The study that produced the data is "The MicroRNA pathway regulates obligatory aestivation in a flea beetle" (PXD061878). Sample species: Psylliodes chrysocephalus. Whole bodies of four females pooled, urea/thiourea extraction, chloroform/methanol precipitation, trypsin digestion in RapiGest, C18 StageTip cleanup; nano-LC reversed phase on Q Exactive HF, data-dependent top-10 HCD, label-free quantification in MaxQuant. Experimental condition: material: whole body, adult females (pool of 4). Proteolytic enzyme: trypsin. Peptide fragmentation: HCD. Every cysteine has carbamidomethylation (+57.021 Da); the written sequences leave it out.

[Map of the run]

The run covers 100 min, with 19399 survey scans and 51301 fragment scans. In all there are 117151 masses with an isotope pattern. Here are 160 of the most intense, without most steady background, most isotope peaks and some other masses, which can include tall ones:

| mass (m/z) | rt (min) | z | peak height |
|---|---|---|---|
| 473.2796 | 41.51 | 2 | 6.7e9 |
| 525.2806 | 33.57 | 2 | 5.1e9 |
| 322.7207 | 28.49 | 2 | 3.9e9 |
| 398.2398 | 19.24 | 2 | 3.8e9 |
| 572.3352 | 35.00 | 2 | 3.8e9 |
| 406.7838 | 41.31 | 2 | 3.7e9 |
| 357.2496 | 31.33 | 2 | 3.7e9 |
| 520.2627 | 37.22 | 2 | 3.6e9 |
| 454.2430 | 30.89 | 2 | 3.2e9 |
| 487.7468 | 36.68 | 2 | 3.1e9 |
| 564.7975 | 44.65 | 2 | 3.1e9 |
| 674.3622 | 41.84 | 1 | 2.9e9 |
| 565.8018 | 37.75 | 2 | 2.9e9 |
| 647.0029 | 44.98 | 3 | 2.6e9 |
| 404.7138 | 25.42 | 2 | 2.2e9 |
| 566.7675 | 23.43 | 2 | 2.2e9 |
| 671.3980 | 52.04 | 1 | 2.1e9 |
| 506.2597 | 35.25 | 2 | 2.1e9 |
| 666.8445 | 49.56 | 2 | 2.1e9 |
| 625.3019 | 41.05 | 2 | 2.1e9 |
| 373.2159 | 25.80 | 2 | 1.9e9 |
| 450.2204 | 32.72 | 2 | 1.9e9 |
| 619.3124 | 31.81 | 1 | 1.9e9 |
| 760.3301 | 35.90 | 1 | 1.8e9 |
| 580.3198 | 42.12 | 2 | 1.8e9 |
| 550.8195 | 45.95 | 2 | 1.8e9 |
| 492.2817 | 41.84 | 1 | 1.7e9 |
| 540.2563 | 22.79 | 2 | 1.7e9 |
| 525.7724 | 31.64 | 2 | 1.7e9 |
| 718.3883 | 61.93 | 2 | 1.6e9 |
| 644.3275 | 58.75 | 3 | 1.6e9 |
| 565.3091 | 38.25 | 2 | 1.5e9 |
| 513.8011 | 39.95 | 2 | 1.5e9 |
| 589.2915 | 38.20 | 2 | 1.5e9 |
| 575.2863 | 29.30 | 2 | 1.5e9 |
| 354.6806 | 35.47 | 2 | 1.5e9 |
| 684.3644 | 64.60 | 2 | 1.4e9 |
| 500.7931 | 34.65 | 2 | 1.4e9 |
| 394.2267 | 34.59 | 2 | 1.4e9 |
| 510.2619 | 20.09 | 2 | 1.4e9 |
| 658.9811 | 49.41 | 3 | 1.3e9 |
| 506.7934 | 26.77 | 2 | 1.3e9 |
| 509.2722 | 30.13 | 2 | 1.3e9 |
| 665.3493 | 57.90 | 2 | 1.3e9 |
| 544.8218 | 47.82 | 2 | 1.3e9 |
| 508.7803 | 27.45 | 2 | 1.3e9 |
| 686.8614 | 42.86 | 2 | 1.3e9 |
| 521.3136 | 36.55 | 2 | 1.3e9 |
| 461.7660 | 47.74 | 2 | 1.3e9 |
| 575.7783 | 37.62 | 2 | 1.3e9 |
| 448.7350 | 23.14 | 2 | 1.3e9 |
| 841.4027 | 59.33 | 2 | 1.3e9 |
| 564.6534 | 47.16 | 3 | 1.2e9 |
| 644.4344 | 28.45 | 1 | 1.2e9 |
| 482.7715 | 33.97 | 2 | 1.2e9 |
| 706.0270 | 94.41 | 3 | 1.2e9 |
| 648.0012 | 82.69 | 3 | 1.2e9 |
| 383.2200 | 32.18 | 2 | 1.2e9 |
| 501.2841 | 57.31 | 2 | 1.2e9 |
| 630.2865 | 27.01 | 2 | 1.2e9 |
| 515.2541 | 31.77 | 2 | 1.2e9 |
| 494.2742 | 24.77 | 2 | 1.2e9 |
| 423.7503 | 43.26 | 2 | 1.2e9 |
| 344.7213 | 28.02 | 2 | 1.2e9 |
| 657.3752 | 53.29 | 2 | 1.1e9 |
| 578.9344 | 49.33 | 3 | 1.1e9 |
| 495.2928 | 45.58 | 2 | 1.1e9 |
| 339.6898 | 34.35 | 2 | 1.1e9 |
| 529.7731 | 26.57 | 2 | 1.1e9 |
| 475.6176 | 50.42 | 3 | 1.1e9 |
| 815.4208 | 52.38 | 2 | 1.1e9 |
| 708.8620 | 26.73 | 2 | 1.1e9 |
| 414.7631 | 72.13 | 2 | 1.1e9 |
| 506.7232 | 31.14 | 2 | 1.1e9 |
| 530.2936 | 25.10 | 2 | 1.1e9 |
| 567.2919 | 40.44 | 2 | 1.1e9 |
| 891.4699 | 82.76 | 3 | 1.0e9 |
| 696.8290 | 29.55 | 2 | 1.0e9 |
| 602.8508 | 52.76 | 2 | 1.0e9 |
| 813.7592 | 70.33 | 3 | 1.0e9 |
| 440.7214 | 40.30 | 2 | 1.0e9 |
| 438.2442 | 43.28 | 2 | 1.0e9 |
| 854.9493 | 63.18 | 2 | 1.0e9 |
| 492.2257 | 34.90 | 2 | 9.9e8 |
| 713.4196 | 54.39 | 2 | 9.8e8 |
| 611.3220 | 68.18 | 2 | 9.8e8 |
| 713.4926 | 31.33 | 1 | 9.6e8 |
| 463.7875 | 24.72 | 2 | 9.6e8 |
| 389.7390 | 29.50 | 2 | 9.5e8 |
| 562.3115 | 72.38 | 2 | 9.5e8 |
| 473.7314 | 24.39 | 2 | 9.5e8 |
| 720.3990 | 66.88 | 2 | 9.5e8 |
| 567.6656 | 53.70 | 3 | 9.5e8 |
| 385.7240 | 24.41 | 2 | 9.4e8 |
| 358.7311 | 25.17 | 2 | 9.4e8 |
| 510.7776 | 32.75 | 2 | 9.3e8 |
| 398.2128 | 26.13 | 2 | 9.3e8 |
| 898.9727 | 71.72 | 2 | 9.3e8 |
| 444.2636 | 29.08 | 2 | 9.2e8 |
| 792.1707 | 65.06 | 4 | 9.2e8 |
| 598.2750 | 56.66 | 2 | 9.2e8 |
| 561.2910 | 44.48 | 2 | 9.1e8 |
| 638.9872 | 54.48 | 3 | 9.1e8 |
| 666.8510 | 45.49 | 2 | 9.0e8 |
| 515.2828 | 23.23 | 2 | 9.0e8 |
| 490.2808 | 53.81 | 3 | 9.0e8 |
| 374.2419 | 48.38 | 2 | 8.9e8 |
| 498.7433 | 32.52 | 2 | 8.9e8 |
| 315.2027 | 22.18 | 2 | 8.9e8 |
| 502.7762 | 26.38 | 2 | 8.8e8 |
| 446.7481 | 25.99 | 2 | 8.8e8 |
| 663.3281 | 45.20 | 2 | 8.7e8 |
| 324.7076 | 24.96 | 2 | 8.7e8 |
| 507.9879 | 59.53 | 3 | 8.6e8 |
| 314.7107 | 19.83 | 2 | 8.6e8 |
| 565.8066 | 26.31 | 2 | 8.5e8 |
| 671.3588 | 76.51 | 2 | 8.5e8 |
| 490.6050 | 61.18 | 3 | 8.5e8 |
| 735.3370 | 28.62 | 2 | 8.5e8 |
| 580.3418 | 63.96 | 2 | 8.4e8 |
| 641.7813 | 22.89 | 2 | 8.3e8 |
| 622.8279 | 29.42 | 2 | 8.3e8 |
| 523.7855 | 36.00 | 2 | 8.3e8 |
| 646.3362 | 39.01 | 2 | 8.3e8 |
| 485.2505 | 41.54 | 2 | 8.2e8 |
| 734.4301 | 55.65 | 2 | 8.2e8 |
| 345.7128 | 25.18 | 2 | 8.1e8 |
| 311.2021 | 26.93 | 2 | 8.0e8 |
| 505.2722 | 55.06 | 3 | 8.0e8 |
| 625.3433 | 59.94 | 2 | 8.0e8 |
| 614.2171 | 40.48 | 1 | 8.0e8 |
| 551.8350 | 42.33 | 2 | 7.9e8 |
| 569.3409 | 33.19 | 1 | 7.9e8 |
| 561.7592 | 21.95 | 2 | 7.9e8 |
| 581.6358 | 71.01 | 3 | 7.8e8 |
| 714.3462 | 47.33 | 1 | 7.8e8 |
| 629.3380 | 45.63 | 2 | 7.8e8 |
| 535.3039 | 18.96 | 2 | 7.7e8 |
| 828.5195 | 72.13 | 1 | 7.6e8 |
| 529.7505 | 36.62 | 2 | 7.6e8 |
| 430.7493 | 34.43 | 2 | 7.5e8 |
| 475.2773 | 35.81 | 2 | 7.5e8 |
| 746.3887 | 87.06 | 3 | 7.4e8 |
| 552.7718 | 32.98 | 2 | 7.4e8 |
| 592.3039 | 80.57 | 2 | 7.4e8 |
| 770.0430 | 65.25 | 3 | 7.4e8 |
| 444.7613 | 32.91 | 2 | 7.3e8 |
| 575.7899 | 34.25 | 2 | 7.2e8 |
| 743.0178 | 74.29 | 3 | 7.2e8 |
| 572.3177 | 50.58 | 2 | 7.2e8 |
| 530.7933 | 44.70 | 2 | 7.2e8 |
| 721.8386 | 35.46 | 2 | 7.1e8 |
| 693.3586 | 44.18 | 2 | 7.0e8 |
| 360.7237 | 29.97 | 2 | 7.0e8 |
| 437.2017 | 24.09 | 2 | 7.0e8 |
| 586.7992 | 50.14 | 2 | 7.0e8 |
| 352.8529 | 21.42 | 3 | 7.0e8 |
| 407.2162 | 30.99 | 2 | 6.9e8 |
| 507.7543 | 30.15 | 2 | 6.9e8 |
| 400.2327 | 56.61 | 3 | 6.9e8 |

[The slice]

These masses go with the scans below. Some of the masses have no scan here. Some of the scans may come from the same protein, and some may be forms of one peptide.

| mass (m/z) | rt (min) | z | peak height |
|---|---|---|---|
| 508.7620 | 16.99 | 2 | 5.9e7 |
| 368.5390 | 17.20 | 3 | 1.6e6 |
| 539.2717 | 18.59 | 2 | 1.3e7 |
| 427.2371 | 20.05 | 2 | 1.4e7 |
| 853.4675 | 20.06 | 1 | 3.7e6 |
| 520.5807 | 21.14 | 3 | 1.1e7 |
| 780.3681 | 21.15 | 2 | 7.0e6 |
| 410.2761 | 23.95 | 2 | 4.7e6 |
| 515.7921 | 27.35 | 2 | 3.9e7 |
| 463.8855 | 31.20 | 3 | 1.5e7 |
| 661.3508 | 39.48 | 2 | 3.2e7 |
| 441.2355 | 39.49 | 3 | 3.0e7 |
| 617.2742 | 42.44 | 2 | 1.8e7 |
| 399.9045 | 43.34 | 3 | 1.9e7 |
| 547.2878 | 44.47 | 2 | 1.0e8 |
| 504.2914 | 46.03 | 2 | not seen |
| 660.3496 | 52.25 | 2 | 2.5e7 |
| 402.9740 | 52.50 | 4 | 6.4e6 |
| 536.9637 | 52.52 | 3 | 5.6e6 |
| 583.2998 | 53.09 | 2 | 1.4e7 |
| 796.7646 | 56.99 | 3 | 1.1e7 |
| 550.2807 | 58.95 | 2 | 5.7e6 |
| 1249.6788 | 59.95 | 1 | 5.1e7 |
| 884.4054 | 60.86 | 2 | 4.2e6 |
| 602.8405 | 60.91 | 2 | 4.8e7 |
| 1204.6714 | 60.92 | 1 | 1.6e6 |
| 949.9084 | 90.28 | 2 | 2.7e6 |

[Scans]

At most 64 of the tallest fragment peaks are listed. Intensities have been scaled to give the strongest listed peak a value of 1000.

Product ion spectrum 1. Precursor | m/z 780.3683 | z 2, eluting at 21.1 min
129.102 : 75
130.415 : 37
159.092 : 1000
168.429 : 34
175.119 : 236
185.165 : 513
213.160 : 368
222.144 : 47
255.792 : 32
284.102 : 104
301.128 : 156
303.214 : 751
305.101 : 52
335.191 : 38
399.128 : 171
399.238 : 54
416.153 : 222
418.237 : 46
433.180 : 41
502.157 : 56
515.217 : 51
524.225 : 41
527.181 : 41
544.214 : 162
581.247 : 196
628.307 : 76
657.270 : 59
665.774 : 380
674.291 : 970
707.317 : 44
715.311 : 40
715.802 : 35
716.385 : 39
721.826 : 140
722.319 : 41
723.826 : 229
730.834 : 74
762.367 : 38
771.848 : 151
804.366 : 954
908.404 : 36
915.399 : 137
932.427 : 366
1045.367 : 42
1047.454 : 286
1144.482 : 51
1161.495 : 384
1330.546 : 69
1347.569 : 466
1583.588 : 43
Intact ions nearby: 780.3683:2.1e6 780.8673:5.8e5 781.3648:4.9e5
Interpreted peaks: 175.119 [y1 +R] | 303.214 [y2 +K] | 418.237 [y3 +D] | 707.317 [y5 +CE] | 804.366 [y6 +P] | 932.427 [y7 +Q] | 1047.454 [y8 +D] | 524.225 [y8^2] | 1161.495 [y9 +N] | 581.247 [y9^2] | 1347.569 [y10 +W] | 674.291 [y10^2] | 723.826 [y11^2 +V] | 213.160 [b2 +IV] | 399.238 [b3 +W] | 628.307 [b5 +ND] | 915.399 [y7-17] | 515.217 [y8-18^2] | 1144.482 [y9-17] | 1330.546 [y10-17] | 665.774 [y10-17^2] | 715.311 [y11-17^2] | 185.165 [a2] | 771.848 [parent-17^2] | 301.128 [internal WN] | 416.153 [internal WND] | 502.157 [internal PCED] | 544.214 [internal WNDQ] | 159.092 [imm. W]
Top candidate: IVWNDQPCEDKR
Confidence: near certain, 99%
Source protein: C-type lectin domain-containing protein (PSYICH_LOCUS13217, A0A9P0D2A9)

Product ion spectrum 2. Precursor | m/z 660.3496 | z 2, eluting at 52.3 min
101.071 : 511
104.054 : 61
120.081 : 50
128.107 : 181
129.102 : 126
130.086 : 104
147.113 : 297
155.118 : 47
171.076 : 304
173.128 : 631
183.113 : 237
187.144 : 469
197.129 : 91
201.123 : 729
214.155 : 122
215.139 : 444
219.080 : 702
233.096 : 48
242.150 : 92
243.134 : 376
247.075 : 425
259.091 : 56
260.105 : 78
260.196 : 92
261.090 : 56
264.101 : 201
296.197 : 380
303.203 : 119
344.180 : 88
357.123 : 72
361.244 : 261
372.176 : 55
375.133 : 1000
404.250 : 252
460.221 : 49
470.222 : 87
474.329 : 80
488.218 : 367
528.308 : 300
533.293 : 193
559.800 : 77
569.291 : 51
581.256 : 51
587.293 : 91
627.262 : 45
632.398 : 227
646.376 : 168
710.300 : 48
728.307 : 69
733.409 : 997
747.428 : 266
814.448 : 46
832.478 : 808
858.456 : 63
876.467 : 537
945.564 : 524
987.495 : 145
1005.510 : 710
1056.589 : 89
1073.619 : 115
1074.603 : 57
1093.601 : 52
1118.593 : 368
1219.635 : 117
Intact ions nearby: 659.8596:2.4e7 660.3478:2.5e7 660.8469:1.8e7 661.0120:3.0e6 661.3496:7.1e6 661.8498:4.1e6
Interpreted peaks: 147.113 [y1 +K] | 303.203 [y3 +GV] | 404.250 [y4 +T] | 533.293 [y5 +E] | 646.376 [y6 +I] | 733.409 [y7 +S] | 832.478 [y8 +V] | 945.564 [y9 +L] | 1073.619 [y10 +Q] | 247.075 [b2 +DM] | 375.133 [b3 +Q] | 488.218 [b4 +L] | 129.102 [y1-18] | 130.086 [y1-17] | 1056.589 [y10-17] | 528.308 [y10-18^2] | 357.123 [b3-18] | 219.080 [a2] | 460.221 [a4] | 214.155 [internal QL-28] | 215.139 [internal IE-28] | 242.150 [internal QL] | 243.134 [internal IE] | 260.105 [internal MQ] | 344.180 [internal IET] | 101.071 [imm. Q] | 104.054 [imm. M]
Top candidate: DMQLVSIETGVK
Confidence: near certain, 99%
Source protein: C-type lectin domain-containing protein (PSYICH_LOCUS13217, A0A9P0D2A9)
Likely co-fragmented peptide: VTIEEDGTITIK (2+, m/z 659.86): 201.123 [b2] | 260.196 [y2] | 361.244 [y3] | 474.329 [y4] | 632.398 [y6] | 747.428 [y7] | 876.467 [y8] | 1005.510 [y9] | 1118.593 [y10] | 1219.635 [y11]

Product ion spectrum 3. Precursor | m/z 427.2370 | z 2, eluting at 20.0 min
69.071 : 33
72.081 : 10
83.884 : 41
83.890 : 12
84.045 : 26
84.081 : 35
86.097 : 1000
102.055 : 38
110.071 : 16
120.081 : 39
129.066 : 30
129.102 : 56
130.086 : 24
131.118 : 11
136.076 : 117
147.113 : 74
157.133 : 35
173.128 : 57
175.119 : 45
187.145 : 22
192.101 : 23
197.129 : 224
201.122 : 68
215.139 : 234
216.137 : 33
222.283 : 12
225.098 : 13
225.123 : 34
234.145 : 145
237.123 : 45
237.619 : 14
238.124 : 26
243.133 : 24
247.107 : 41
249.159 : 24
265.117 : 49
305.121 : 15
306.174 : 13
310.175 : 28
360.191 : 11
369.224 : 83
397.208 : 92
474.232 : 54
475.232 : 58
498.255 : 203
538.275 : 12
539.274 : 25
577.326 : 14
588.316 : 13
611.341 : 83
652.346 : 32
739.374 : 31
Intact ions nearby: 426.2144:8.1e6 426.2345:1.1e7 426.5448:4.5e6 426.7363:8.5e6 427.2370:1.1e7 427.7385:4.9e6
Interpreted peaks: 147.113 [y1 +K] | 234.145 [y2 +S] | 397.208 [y3 +Y] | 498.255 [y4 +T] | 611.341 [y5 +I] | 306.174 [y5^2] | 243.133 [b2 +EI] | 129.102 [y1-18] | 130.086 [y1-17] | 216.137 [y2-18] | 225.123 [b2-18] | 102.055 [a1] | 215.139 [a2] | 237.123 [internal TY-28] | 247.107 [internal TY-18] | 265.117 [internal TY] | 84.045 [imm. E-18] | 84.081 [imm. K-17] | 86.097 [imm. L/I] | 136.076 [imm. Y]
Top candidate: EIITYSK
Confidence: very likely, 85%
Close rivals: something else, long shot, 15%
Source protein: C-type lectin domain-containing protein (PSYICH_LOCUS13217, A0A9P0D2A9)

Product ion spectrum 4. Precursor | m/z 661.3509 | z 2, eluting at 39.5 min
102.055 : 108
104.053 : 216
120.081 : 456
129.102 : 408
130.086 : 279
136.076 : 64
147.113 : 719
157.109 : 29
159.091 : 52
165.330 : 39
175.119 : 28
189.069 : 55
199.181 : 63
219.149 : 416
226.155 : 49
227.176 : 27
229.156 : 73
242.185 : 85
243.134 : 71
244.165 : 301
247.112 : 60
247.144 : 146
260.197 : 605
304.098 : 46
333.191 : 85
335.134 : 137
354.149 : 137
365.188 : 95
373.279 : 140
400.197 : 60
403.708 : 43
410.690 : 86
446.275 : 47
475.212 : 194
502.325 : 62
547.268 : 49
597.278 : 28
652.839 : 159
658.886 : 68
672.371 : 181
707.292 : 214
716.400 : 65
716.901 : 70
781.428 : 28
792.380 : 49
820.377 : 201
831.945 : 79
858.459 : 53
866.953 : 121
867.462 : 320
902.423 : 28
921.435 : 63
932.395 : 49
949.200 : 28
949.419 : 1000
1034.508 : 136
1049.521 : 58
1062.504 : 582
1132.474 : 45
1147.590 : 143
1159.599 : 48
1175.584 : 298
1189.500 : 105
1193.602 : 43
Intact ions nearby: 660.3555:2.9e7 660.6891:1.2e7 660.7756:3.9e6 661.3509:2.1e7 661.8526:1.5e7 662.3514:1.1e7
Interpreted peaks: 147.113 [y1 +K] | 260.197 [y2 +L] | 373.279 [y3 +I] | 502.325 [y4 +E] | 400.197 [b3 +RNE] | 547.268 [b4 +F] | 707.292 [b5 +C] | 354.149 [b5^2] | 820.377 [b6 +I] | 410.690 [b6^2] | 949.419 [b7 +E] | 475.212 [b7^2] | 1062.504 [b8 +I] | 1175.584 [b9 +L] | 129.102 [y1-18] | 130.086 [y1-17] | 242.185 [y2-18] | 1147.590 [y9-18] | 932.395 [b7-17] | 792.380 [a6] | 1034.508 [a8] | 652.839 [parent-17^2] | 199.181 [internal IL-28] | 227.176 [internal IL] | 243.134 [internal IE] | 102.055 [imm. E] | 120.081 [imm. F]
Top candidate: RNEFCIEILK
Confidence: near certain, 99%
Source protein: C-type lectin domain-containing protein (PSYICH_LOCUS13217, A0A9P0D2A9)

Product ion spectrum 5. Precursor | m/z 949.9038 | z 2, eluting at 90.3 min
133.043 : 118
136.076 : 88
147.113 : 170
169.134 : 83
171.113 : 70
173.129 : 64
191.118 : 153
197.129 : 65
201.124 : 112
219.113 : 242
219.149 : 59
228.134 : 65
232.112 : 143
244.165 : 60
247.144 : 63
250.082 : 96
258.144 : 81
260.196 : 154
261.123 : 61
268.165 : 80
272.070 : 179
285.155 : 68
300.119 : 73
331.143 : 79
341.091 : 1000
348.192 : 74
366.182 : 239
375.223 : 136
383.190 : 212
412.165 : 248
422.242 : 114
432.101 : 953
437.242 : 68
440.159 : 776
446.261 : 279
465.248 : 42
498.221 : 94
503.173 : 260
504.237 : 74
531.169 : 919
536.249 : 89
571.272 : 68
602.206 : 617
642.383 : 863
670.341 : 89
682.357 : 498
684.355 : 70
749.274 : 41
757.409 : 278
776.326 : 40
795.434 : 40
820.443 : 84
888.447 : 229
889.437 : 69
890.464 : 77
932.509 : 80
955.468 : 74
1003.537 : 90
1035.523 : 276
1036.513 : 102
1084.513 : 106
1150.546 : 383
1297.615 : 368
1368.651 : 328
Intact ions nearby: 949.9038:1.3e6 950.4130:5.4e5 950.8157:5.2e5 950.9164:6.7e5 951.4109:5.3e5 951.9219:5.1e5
Interpreted peaks: 147.113 [y1 +K] | 260.196 [y2 +L] | 375.223 [y3 +D] | 446.261 [y4 +A] | 642.383 [y6 +PV] | 757.409 [y7 +D] | 888.447 [y8 +M] | 1035.523 [y9 +F] | 1150.546 [y10 +D] | 1297.615 [y11 +F] | 1368.651 [y12 +A] | 272.070 [b2 +[Gln->pyro-Glu]-QC] | 432.101 [b3 +C] | 531.169 [b4 +V] | 602.206 [b5 +A] | 749.274 [b6 +F] | 503.173 [a4] | 169.134 [internal PV-28] | 171.113 [internal VA] | 191.118 [internal AF-28] | 197.129 [internal PV] | 219.113 [internal AF] | 268.165 [internal PVA] | 331.143 [internal CVA] | 383.190 [internal DPVA] | 133.043 [imm. C(cam)]
Top candidate: [Gln->pyro-Glu]-QCCVAFDFMDPVADLK
Confidence: very likely, 90%
Source protein: Serine/threonine protein phosphatase 2A regulatory subunit (PSYICH_LOCUS8199, A0A9P0D0I6)

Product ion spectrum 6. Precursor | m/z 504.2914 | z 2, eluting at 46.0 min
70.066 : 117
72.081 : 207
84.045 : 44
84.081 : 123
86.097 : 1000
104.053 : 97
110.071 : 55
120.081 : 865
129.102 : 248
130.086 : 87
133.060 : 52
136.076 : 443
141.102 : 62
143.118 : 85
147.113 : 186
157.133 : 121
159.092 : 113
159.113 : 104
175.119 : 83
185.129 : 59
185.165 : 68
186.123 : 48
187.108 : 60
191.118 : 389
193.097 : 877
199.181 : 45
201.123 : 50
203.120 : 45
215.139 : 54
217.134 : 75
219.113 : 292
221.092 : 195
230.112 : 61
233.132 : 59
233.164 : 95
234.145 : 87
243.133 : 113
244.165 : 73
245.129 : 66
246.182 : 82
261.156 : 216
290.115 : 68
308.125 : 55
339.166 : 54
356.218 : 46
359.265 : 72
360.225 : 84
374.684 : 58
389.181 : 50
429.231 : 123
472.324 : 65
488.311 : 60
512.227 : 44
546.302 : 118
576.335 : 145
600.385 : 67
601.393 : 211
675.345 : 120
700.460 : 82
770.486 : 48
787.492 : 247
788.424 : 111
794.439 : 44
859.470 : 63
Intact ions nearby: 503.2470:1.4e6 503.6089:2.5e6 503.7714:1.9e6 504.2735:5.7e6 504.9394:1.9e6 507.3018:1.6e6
Interpreted peaks: 147.113 [y1 +K] | 246.182 [y2 +V] | 359.265 [y3 +I] | 488.311 [y4 +E] | 601.393 [y5 +L] | 700.460 [y6 +V] | 787.492 [y7 +S] | 221.092 [b2 +GY] | 308.125 [b3 +S] | 129.102 [y1-18] | 130.086 [y1-17] | 290.115 [b3-18] | 389.181 [b4-18] | 193.097 [a2] | 159.113 [internal SV-28] | 187.108 [internal SV] | 215.139 [internal LE-28] | 243.133 [internal LE] | 356.218 [internal LEI] | 429.231 [internal SVLE] | 72.081 [imm. V] | 84.045 [imm. E-18] | 84.081 [imm. K-17] | 86.097 [imm. L/I] | 136.076 [imm. Y]
Top candidate: GYSVLEIVK
Confidence: near certain, 99%
Source protein: UDP-glucose 4-epimerase (PSYICH_LOCUS11013, A0A9P0D273)

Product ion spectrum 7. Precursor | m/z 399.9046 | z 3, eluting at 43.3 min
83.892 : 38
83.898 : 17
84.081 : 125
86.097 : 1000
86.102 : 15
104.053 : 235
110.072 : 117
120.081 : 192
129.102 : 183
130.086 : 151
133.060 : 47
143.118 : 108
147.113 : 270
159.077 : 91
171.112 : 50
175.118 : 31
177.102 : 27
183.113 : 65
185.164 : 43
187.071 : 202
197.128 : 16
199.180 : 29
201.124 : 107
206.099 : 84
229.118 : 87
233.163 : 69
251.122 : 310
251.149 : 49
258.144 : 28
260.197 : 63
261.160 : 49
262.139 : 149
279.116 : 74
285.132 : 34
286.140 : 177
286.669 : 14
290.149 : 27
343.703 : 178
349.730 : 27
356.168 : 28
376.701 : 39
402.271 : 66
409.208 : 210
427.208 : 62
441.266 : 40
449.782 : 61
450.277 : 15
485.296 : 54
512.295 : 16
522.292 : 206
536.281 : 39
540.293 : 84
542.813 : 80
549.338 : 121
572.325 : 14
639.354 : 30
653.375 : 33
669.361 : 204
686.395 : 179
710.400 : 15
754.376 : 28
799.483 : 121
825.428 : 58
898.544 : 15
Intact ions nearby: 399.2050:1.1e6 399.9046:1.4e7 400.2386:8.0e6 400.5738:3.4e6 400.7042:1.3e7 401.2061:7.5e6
Interpreted peaks: 147.113 [y1 +K] | 260.197 [y2 +L] | 402.271 [y4 +AA] | 549.338 [y5 +F] | 686.395 [y6 +H] | 343.703 [y6^2] | 799.483 [y7 +I] | 898.544 [y8 +V] | 449.782 [y8^2] | 485.296 [y9^2 +A] | 542.813 [y10^2 +D] | 229.118 [b2 +ID] | 129.102 [y1-18] | 130.086 [y1-17] | 669.361 [y6-17] | 441.266 [y8-17^2] | 201.124 [a2] | 143.118 [internal AV-28] | 159.077 [internal DA-28] | 171.112 [internal AV] | 187.071 [internal DA] | 251.149 [internal IH] | 285.132 [internal HF] | 286.140 [internal DAV] | 290.149 [internal FAA] | 427.208 [internal HFAA] | 84.081 [imm. K-17] | 86.097 [imm. L/I] | 110.072 [imm. H] | 120.081 [imm. F]
Top candidate: IDAVIHFAALK
Confidence: near certain, 99%
Source protein: UDP-glucose 4-epimerase (PSYICH_LOCUS11013, A0A9P0D273)

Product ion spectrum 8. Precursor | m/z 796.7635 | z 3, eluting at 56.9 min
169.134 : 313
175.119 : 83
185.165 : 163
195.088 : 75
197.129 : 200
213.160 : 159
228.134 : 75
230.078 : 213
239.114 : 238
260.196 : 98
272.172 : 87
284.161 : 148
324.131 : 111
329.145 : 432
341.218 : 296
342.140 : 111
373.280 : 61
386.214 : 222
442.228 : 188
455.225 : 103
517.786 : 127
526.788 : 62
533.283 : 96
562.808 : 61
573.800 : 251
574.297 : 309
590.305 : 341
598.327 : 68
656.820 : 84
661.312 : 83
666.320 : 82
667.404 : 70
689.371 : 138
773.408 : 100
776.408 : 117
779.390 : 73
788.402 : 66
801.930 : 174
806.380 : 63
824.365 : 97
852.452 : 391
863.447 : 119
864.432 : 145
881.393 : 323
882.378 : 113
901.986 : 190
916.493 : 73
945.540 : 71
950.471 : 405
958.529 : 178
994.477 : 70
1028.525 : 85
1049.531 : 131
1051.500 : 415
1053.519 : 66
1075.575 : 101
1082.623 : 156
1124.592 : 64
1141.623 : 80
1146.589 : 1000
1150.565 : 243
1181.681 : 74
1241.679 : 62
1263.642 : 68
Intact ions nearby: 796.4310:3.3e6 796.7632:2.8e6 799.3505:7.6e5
Interpreted peaks: 260.196 [y2 +LK] | 373.280 [y3 +L] | 1082.623 [y10] | 1181.681 [y11 +V] | 773.408 [y15^2] | 801.930 [y16^2 +G] | 852.452 [y17^2 +T] | 901.986 [y18^2 +V] | 958.529 [y19^2 +L] | 342.140 [b4-18] | 455.225 [b5-18]
Top candidate: GNSTILVTGGSGYVGSHTVVELLK
Confidence: very likely, 90%
Source protein: UDP-glucose 4-epimerase (PSYICH_LOCUS11013, A0A9P0D273)

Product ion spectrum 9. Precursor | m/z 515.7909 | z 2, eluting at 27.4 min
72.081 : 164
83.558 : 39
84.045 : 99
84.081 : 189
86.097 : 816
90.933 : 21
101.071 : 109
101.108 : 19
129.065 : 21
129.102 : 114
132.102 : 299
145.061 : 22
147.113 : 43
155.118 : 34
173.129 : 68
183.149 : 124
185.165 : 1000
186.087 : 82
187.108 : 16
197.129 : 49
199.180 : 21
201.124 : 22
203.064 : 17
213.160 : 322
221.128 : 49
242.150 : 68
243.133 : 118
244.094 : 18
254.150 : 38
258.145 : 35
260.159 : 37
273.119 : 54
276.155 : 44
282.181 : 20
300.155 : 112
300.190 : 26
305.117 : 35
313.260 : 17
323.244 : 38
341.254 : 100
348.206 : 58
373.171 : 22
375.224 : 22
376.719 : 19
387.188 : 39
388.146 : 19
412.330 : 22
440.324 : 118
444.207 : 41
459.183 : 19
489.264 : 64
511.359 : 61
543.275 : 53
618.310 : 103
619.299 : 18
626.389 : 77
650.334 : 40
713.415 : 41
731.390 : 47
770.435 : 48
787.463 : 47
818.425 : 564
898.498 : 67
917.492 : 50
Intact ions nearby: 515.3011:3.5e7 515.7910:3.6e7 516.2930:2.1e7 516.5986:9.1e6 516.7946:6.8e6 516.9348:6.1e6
Interpreted peaks: 147.113 [y1 +K] | 276.155 [y2 +E] | 375.224 [y3 +V] | 489.264 [y4 +N] | 618.310 [y5 +E] | 731.390 [y6 +I] | 818.425 [y7 +S] | 917.492 [y8 +V] | 213.160 [b2 +LV] | 300.190 [b3 +S] | 129.102 [y1-18] | 258.145 [y2-18] | 282.181 [b3-18] | 185.165 [a2] | 173.129 [internal SI-28] | 187.108 [internal VS] | 201.124 [internal SI] | 243.133 [internal IE] | 244.094 [internal EN] | 444.207 [internal SIEN] | 72.081 [imm. V] | 84.045 [imm. E-18] | 84.081 [imm. K-17] | 86.097 [imm. L/I] | 101.108 [imm. K]
Top candidate: LVSIENVEK
Confidence: near certain, 99%
Source protein: C-type lectin domain-containing protein (PSYICH_LOCUS13217, A0A9P0D2A9)
Likely co-fragmented peptide: KIVVADSGQL (2+, m/z 515.30): 132.102 [y1] | 260.159 [y2] | 341.254 [b3] | 440.324 [b4] | 511.359 [b5] | 626.389 [b6] | 713.415 [b7] | 770.435 [b8] | 898.498 [b9]

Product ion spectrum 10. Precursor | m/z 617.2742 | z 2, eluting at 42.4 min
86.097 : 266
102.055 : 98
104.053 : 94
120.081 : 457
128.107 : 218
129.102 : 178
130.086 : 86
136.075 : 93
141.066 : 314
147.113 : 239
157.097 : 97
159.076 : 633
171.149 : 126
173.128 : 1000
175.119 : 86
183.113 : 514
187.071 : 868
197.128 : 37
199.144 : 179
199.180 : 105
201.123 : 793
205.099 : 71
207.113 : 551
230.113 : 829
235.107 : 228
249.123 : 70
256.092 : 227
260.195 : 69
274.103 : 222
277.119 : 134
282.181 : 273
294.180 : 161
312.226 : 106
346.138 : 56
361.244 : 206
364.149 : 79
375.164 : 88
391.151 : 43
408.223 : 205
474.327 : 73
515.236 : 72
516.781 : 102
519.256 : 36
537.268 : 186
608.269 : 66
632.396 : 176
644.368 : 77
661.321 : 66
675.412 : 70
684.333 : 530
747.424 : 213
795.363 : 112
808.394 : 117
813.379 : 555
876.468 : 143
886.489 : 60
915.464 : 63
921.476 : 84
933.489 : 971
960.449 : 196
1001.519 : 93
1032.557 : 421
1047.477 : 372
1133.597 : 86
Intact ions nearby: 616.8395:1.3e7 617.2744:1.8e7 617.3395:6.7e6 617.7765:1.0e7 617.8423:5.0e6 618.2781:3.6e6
Interpreted peaks: 147.113 [y1 +K] | 294.180 [y2 +F] | 408.223 [y3 +N] | 537.268 [y4 +E] | 684.333 [y5 +F] | 813.379 [y6 +E] | 960.449 [y7 +F] | 1047.477 [y8 +S] | 187.071 [b2 +GE] | 274.103 [b3 +S] | 129.102 [y1-18] | 130.086 [y1-17] | 519.256 [y4-18] | 795.363 [y6-18] | 515.236 [y8-18^2] | 256.092 [b3-18] | 159.076 [a2] | 608.269 [parent-18^2] | 346.138 [internal ESF-18] | 364.149 [internal ESF] | 102.055 [imm. E] | 120.081 [imm. F]
Top candidate: GESFEFENFK
Confidence: near certain, 99%
Source protein: C-type lectin domain-containing protein (PSYICH_LOCUS13217, A0A9P0D2A9)

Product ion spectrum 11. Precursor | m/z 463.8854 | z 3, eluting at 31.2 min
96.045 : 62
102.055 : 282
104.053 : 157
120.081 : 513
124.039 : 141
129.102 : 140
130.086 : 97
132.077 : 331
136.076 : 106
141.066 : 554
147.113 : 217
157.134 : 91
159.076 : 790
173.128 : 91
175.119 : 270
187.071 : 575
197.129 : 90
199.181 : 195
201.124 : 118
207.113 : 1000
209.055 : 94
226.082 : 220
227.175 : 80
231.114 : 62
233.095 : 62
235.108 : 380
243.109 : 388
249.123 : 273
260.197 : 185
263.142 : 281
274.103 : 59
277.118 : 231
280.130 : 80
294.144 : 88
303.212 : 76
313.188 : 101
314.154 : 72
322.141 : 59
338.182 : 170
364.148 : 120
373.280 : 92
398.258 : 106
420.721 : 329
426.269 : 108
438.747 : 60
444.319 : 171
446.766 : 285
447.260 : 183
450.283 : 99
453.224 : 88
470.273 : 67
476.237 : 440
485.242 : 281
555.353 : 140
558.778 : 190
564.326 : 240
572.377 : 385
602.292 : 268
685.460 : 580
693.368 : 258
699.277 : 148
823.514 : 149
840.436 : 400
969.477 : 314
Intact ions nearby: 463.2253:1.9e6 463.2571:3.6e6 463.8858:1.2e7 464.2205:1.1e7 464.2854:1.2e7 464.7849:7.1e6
Against scan 10, this peptide measures about 156.10 Da heavier. Shared peaks include that scan's b2 and b3. Shifted by that mass: that scan's y1 to 303.212 (y2 here), y2 to 450.283 (y3 here), y3 to 564.326 (y4 here), y4 to 693.368 (y5 here), y5 to 840.436 (y6 here).
Interpreted peaks: 175.119 [y1 +R] | 303.212 [y2 +K] | 450.283 [y3 +F] | 564.326 [y4 +N] | 693.368 [y5 +E] | 840.436 [y6 +F] | 420.721 [y6^2] | 969.477 [y7 +E] | 485.242 [y7^2] | 558.778 [y8^2 +F] | 602.292 [y9^2 +S] | 187.071 [b2 +GE] | 274.103 [b3 +S] | 338.182 [y5-18^2] | 476.237 [y7-18^2] | 159.076 [a2] | 364.148 [internal ESF] | 102.055 [imm. E] | 120.081 [imm. F]
Top candidate: GESFEFENFKR
Confidence: near certain, 99%
Source protein: C-type lectin domain-containing protein (PSYICH_LOCUS13217, A0A9P0D2A9)

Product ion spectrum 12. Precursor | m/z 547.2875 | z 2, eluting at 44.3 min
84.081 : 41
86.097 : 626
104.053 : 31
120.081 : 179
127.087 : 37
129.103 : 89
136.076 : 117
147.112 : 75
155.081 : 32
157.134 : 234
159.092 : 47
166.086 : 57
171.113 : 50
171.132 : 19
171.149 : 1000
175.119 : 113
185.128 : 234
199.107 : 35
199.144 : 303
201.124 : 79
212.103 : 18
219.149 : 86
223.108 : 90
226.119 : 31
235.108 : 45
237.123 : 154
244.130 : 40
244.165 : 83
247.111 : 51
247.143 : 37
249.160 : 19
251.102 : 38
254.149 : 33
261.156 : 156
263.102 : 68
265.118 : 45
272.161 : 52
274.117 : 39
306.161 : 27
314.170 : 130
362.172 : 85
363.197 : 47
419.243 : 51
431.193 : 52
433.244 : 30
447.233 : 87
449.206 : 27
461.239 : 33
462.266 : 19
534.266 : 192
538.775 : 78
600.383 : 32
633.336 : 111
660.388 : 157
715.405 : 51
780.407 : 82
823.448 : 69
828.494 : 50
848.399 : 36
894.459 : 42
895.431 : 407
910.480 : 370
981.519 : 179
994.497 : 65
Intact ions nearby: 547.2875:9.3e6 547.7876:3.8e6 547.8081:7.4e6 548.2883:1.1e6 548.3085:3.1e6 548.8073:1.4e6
Interpreted peaks: 147.112 [y1 +K] | 261.156 [y2 +N] | 447.233 [y3 +W] | 534.266 [y4 +S] | 633.336 [y5 +V] | 780.407 [y6 +F] | 895.431 [y7 +D] | 994.497 [y8 +V] | 199.144 [b2 +VV] | 314.170 [b3 +D] | 461.239 [b4 +F] | 129.103 [y1-18] | 244.130 [y2-17] | 171.149 [a2] | 433.244 [a4] | 538.775 [parent-17^2] | 219.149 [internal FV-28] | 235.108 [internal DF-28] | 247.143 [internal FV] | 263.102 [internal DF] | 274.117 [internal SW] | 362.172 [internal VDF] | 449.206 [internal DFVS] | 84.081 [imm. K-17] | 120.081 [imm. F] | 159.092 [imm. W]
Top candidate: VVDFVSWNK
Confidence: near certain, 99%
Source protein: C-type lectin domain-containing protein (PSYICH_LOCUS13217, A0A9P0D2A9)

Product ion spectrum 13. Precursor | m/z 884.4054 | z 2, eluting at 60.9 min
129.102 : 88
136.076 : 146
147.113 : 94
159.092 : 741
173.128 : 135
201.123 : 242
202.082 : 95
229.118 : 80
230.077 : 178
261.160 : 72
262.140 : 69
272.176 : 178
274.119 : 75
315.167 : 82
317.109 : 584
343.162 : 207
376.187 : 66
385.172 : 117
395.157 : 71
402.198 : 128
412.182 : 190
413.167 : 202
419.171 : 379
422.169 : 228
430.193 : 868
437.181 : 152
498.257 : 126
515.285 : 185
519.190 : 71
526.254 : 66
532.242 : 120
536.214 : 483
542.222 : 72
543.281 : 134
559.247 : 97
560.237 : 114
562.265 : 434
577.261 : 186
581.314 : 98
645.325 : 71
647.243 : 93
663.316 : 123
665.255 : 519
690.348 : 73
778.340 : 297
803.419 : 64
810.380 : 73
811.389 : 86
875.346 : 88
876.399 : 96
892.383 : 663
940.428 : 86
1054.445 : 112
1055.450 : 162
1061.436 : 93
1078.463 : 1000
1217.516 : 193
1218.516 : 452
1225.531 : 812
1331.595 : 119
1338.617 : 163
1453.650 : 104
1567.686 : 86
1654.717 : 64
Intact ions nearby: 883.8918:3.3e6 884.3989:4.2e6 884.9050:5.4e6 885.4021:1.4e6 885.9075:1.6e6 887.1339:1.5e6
Interpreted peaks: 147.113 [y1 +K] | 262.140 [y2 +D] | 422.169 [y3 +C] | 536.214 [y4 +N] | 665.255 [y5 +E] | 778.340 [y6 +I] | 892.383 [y7 +N] | 1078.463 [y8 +W] | 1225.531 [y9 +F] | 1338.617 [y10 +L] | 1453.650 [y11 +D] | 1567.686 [y12 +N] | 1654.717 [y13 +S] | 201.123 [b2 +IS] | 315.167 [b3 +N] | 430.193 [b4 +D] | 543.281 [b5 +L] | 690.348 [b6 +F] | 129.102 [y1-18] | 519.190 [y4-17] | 647.243 [y5-18] | 1061.436 [y8-17] | 412.182 [b4-18] | 413.167 [b4-17] | 526.254 [b5-17] | 173.128 [a2] | 402.198 [a4] | 515.285 [a5] | 202.082 [internal SN] | 229.118 [internal DL] | 230.077 [internal ND] | 261.160 [internal LF] | 317.109 [internal SND] | 343.162 [internal NDL] | 376.187 [internal DLF] | 562.265 [internal DLFW] | 159.092 [imm. W]
Top candidate: ISNDLFWNIENCDK
Confidence: near certain, 99%
Source protein: C-type lectin domain-containing protein (PSYICH_LOCUS13217, A0A9P0D2A9)

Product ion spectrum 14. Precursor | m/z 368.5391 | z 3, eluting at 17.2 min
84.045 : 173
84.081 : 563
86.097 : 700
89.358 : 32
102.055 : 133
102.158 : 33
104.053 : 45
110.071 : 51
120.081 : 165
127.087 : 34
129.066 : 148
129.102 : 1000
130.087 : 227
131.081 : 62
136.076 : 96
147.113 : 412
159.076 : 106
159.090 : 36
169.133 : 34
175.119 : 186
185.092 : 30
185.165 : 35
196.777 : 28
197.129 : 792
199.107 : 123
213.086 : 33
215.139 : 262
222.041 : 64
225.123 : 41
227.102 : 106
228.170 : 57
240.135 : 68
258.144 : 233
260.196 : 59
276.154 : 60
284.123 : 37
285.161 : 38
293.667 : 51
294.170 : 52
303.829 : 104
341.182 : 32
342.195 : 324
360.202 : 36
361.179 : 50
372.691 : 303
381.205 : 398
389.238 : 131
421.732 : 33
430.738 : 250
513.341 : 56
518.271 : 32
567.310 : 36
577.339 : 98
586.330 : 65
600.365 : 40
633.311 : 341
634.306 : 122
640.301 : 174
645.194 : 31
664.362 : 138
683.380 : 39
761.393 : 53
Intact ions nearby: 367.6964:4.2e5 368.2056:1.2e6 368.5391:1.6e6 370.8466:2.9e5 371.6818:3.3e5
Interpreted peaks: none made
Top candidate: none found

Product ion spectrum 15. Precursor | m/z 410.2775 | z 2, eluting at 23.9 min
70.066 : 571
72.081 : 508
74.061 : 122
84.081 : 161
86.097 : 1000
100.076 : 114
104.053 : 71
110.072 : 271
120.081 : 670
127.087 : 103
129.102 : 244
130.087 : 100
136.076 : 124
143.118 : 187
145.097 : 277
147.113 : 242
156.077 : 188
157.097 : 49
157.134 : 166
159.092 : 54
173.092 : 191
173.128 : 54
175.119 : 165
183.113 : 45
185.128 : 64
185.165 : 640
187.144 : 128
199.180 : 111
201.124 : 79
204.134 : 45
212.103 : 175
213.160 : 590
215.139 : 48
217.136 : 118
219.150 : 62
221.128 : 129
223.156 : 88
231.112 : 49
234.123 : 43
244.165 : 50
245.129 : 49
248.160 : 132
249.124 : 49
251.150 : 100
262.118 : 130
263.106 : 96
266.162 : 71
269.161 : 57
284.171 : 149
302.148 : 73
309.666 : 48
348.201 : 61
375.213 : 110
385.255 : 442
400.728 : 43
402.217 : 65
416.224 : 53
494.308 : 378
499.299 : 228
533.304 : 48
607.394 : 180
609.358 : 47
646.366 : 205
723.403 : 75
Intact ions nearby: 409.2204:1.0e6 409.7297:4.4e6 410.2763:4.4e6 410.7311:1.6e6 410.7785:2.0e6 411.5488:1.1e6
Interpreted peaks: 147.113 [y1 +K] | 284.171 [y2 +H] | 494.308 [y4 +PL] | 607.394 [y5 +I] | 213.160 [b2 +VL] | 129.102 [y1-18] | 130.087 [y1-17] | 266.162 [y2-18] | 185.165 [a2] | 223.156 [internal LH-28] | 251.150 [internal LH] | 348.201 [internal PLH] | 70.066 [imm. P] | 72.081 [imm. V] | 84.081 [imm. K-17] | 86.097 [imm. L/I] | 110.072 [imm. H]
Top candidate: VLIPLHK
Confidence: very likely, 95%
Source protein: Serine/threonine protein phosphatase 2A regulatory subunit (PSYICH_LOCUS8199, A0A9P0D0I6)

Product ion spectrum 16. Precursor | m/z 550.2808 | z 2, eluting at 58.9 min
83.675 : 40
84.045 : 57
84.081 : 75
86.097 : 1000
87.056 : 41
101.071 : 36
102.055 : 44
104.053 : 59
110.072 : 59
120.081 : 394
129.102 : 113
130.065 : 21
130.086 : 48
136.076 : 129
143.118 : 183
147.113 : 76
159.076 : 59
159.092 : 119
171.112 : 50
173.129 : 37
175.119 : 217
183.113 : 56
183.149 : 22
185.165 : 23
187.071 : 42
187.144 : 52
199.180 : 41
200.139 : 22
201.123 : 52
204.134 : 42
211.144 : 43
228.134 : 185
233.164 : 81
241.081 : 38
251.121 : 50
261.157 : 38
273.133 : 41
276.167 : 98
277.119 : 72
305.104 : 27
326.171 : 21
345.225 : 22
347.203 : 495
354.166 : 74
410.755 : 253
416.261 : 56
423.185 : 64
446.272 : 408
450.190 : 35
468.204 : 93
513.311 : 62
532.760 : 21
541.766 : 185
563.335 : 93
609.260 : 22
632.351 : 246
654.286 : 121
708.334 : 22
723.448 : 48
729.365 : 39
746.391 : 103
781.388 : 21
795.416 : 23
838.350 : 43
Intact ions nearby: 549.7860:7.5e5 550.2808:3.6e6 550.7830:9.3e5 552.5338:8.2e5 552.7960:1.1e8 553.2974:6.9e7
Interpreted peaks: 175.119 [y1 +R] | 276.167 [y2 +T] | 347.203 [y3 +A] | 446.272 [y4 +V] | 632.351 [y5 +W] | 746.391 [y6 +N] | 241.081 [b2 +[Gln->pyro-Glu]-QE] | 354.166 [b3 +L] | 468.204 [b4 +N] | 654.286 [b5 +W] | 729.365 [y6-17] | 450.190 [b4-18] | 84.045 [a1] | 326.171 [a3] | 541.766 [parent-17^2] | 143.118 [internal VA-28] | 171.112 [internal VA] | 200.139 [internal LN-28] | 228.134 [internal LN] | 86.097 [imm. L/I] | 87.056 [imm. N] | 101.071 [imm. Q] | 102.055 [imm. E] | 159.092 [imm. W]
Top candidate: [Gln->pyro-Glu]-QELNWVATR
Confidence: near certain, 99%
Source protein: UDP-glucose 4-epimerase (PSYICH_LOCUS11013, A0A9P0D273)

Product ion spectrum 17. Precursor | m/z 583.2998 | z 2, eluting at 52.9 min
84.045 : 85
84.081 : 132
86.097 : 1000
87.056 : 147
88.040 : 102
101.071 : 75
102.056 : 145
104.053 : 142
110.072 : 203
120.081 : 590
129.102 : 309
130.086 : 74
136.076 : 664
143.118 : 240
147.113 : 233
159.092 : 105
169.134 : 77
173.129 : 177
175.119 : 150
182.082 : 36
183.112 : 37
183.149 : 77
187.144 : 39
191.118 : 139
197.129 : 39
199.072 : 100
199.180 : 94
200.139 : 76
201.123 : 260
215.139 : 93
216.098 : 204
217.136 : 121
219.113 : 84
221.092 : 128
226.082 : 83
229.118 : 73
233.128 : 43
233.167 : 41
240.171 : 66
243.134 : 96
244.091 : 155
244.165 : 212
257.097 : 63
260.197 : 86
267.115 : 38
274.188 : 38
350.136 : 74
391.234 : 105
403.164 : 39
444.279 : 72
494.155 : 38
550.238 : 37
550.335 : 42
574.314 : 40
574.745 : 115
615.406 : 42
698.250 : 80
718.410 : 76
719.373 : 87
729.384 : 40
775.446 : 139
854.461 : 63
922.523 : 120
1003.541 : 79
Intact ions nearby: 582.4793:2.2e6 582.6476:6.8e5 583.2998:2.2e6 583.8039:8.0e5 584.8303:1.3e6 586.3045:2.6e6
Against scan 4, the neutral mass is about 156.10 Da lighter. Recurring here: scan 4's y1 and y2. Shifted by that mass: that scan's b3 to 244.091 (b2 here).
Interpreted peaks: 147.113 [y1 +K] | 260.197 [y2 +L] | 615.406 [y5 +IEI] | 775.446 [y6 +C] | 922.523 [y7 +F] | 244.091 [b2 +NE] | 129.102 [y1-18] | 130.086 [y1-17] | 226.082 [b2-18] | 87.056 [a1] | 216.098 [a2] | 403.164 [internal CIE] | 84.045 [imm. E-18] | 84.081 [imm. K-17] | 86.097 [imm. L/I] | 102.056 [imm. E] | 120.081 [imm. F]
Top candidate: NEFCIEILK
Confidence: near certain, 99%
Source protein: C-type lectin domain-containing protein (PSYICH_LOCUS13217, A0A9P0D2A9)

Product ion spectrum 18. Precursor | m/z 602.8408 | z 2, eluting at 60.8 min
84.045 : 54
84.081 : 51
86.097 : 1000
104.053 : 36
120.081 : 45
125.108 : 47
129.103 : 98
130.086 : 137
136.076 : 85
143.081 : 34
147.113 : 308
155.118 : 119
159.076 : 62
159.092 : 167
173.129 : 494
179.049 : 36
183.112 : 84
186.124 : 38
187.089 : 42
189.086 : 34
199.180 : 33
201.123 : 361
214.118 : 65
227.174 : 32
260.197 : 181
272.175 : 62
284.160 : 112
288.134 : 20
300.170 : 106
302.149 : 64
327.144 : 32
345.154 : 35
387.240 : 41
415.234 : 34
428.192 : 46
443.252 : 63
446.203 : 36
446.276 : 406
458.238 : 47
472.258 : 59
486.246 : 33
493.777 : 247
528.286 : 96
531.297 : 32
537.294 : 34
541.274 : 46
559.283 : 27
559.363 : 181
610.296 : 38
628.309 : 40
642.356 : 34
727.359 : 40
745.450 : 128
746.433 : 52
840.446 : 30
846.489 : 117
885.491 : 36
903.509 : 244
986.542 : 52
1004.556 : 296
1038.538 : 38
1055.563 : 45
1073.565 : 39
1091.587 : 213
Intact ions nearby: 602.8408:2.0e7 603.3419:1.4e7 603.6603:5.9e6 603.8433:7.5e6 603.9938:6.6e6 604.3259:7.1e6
Interpreted peaks: 147.113 [y1 +K] | 260.197 [y2 +L] | 446.276 [y3 +W] | 559.363 [y4 +I] | 846.489 [y6 +TW] | 903.509 [y7 +G] | 1004.556 [y8 +T] | 1091.587 [y9 +S] | 201.123 [b2 +LS] | 129.103 [y1-18] | 130.086 [y1-17] | 415.234 [y6-17^2] | 885.491 [y7-18] | 443.252 [y7-18^2] | 986.542 [y8-18] | 493.777 [y8-18^2] | 537.294 [y9-18^2] | 183.112 [b2-18] | 284.160 [b3-18] | 628.309 [b6-18] | 173.129 [a2] | 159.076 [internal TG] | 189.086 [internal ST] | 272.175 [internal WI-28] | 288.134 [internal TW] | 300.170 [internal WI] | 327.144 [internal GTW-18] | 345.154 [internal GTW] | 446.203 [internal TGTW] | 458.238 [internal GTWI] | 84.081 [imm. K-17] | 86.097 [imm. L/I] | 159.092 [imm. W]
Top candidate: LSTGTWIWLK
Confidence: near certain, 99%
Source protein: C-type lectin domain-containing protein (PSYICH_LOCUS13217, A0A9P0D2A9)

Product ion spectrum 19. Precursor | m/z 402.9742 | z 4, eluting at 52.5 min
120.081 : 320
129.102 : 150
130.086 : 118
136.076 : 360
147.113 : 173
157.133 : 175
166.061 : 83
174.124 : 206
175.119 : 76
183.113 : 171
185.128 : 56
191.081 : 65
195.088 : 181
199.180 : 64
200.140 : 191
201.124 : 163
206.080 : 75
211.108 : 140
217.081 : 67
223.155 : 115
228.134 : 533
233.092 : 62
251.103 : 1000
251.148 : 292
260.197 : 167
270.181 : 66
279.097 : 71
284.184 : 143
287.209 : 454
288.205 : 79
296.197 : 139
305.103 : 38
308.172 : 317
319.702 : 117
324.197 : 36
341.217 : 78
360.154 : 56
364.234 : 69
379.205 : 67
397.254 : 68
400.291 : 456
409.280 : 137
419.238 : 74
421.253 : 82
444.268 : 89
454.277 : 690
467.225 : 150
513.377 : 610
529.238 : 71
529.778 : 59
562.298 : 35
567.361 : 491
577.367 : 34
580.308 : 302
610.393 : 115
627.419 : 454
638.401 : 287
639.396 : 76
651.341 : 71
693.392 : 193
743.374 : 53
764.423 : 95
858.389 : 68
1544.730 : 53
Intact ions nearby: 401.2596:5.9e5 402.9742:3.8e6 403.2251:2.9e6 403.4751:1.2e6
Interpreted peaks: 147.113 [y1 +K] | 260.197 [y2 +L] | 397.254 [y3 +H] | 454.277 [y4 +G] | 567.361 [y5 +I] | 284.184 [y5^2] | 638.401 [y6 +A] | 319.702 [y6^2] | 444.268 [y12^3] | 279.097 [b2 +DY] | 529.238 [b4 +IH] | 743.374 [b6 +IT] | 129.102 [y1-18] | 130.086 [y1-17] | 251.103 [a2] | 308.172 [internal IGH] | 364.234 [internal IHI] | 379.205 [internal AIGH] | 421.253 [internal IGHL] | 467.225 [internal HITD] | 136.076 [imm. Y]
Top candidate: DYIHITDLAIGHLK
Confidence: near certain, 99%
Source protein: UDP-glucose 4-epimerase (PSYICH_LOCUS11013, A0A9P0D273)

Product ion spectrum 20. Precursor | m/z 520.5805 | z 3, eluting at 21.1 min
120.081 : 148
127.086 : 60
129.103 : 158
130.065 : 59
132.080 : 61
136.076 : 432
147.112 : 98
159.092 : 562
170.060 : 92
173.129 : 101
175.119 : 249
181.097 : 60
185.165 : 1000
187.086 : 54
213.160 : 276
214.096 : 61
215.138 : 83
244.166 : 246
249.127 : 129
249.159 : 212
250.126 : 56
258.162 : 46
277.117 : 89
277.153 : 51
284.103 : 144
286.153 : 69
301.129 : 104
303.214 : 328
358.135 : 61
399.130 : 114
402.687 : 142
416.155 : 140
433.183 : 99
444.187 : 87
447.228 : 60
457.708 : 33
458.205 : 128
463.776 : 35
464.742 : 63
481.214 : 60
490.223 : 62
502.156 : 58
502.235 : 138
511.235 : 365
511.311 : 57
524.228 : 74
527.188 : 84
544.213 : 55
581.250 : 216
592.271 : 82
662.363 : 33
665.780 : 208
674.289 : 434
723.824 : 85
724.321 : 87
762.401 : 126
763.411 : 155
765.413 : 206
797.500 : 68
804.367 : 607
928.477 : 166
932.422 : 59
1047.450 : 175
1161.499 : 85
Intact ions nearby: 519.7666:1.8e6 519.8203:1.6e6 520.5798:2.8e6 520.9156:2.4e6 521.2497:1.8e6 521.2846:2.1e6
The same neutral mass as scan 1, at another charge and at about the same time. The peaks in common include scan 1's y6, y7, y8, y8^2, y9, y9^2, y10^2 and y11^2.
Interpreted peaks: 175.119 [y1 +R] | 303.214 [y2 +K] | 804.367 [y6] | 402.687 [y6^2] | 932.422 [y7 +Q] | 1047.450 [y8 +D] | 524.228 [y8^2] | 1161.499 [y9 +N] | 581.250 [y9^2] | 674.289 [y10^2 +W] | 723.824 [y11^2 +V] | 213.160 [b2 +IV] | 457.708 [y7-18^2] | 458.205 [y7-17^2] | 665.780 [y10-17^2] | 185.165 [a2] | 258.162 [internal VW-28] | 286.153 [internal VW] | 301.129 [internal WN] | 358.135 [internal NDQ] | 416.155 [internal WND] | 502.156 [internal PCED] | 544.213 [internal WNDQ] | 159.092 [imm. W] | 724.321 [y11^2 13C]
Top candidate: IVWNDQPCEDKR
Confidence: near certain, 99%
Source protein: C-type lectin domain-containing protein (PSYICH_LOCUS13217, A0A9P0D2A9)

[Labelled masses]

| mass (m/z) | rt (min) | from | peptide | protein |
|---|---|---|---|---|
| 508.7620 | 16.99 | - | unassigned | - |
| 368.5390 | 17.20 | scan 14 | unassigned | - |
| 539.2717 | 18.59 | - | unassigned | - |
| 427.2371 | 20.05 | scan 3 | EIITYSK | C-type lectin domain-containing protein (A0A9P0D2A9) |
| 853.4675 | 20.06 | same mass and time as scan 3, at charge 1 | EIITYSK | C-type lectin domain-containing protein (A0A9P0D2A9) |
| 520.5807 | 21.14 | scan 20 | IVWNDQPCEDKR | C-type lectin domain-containing protein (A0A9P0D2A9) |
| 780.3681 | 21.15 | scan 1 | IVWNDQPCEDKR | C-type lectin domain-containing protein (A0A9P0D2A9) |
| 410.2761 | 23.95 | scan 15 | VLIPLHK | Serine/threonine protein phosphatase 2A regulatory subunit (A0A9P0D0I6) |
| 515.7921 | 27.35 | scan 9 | LVSIENVEK | C-type lectin domain-containing protein (A0A9P0D2A9) |
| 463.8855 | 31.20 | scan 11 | GESFEFENFKR | C-type lectin domain-containing protein (A0A9P0D2A9) |
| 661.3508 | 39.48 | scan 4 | RNEFCIEILK | C-type lectin domain-containing protein (A0A9P0D2A9) |
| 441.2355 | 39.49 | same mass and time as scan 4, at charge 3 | RNEFCIEILK | C-type lectin domain-containing protein (A0A9P0D2A9) |
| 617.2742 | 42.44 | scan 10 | GESFEFENFK | C-type lectin domain-containing protein (A0A9P0D2A9) |
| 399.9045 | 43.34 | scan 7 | IDAVIHFAALK | UDP-glucose 4-epimerase (A0A9P0D273) |
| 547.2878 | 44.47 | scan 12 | VVDFVSWNK | C-type lectin domain-containing protein (A0A9P0D2A9) |
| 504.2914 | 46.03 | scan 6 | GYSVLEIVK | UDP-glucose 4-epimerase (A0A9P0D273) |
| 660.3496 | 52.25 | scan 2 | DMQLVSIETGVK | C-type lectin domain-containing protein (A0A9P0D2A9) |
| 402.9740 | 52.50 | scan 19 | DYIHITDLAIGHLK | UDP-glucose 4-epimerase (A0A9P0D273) |
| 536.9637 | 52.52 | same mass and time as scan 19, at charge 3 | DYIHITDLAIGHLK | UDP-glucose 4-epimerase (A0A9P0D273) |
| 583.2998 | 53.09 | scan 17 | NEFCIEILK | C-type lectin domain-containing protein (A0A9P0D2A9) |
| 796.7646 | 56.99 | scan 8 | GNSTILVTGGSGYVGSHTVVELLK | UDP-glucose 4-epimerase (A0A9P0D273) |
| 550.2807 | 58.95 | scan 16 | [Gln->pyro-Glu]-QELNWVATR | UDP-glucose 4-epimerase (A0A9P0D273) |
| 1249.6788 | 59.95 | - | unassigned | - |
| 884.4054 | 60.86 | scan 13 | ISNDLFWNIENCDK | C-type lectin domain-containing protein (A0A9P0D2A9) |
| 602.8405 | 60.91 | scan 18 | LSTGTWIWLK | C-type lectin domain-containing protein (A0A9P0D2A9) |
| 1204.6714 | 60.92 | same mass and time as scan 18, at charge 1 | LSTGTWIWLK | C-type lectin domain-containing protein (A0A9P0D2A9) |
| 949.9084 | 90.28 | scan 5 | [Gln->pyro-Glu]-QCCVAFDFMDPVADLK | Serine/threonine protein phosphatase 2A regulatory subunit (A0A9P0D0I6) |

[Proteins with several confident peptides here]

- Scans 1, 2, 3, 4, 9, 10, 11, 12, 13, 17, 18 and 20: 11 peptides of C-type lectin domain-containing protein (PSYICH_LOCUS13217, A0A9P0D2A9). These scans cover residues 59-70, 93-113, 130-143, 184-190, 202-210, 246-254, 262-271 and 276-287 of its 302 residues.
- Scans 5 and 15: 2 peptides of Serine/threonine protein phosphatase 2A regulatory subunit (PSYICH_LOCUS8199, A0A9P0D0I6). These scans cover residues 64-79 and 262-268 of its 468 residues.
- Scans 6, 7, 8, 16 and 19: 5 peptides of UDP-glucose 4-epimerase (PSYICH_LOCUS11013, A0A9P0D273). These scans cover residues 37-60, 118-128, 277-290, 313-321 and 355-363 of its 387 residues.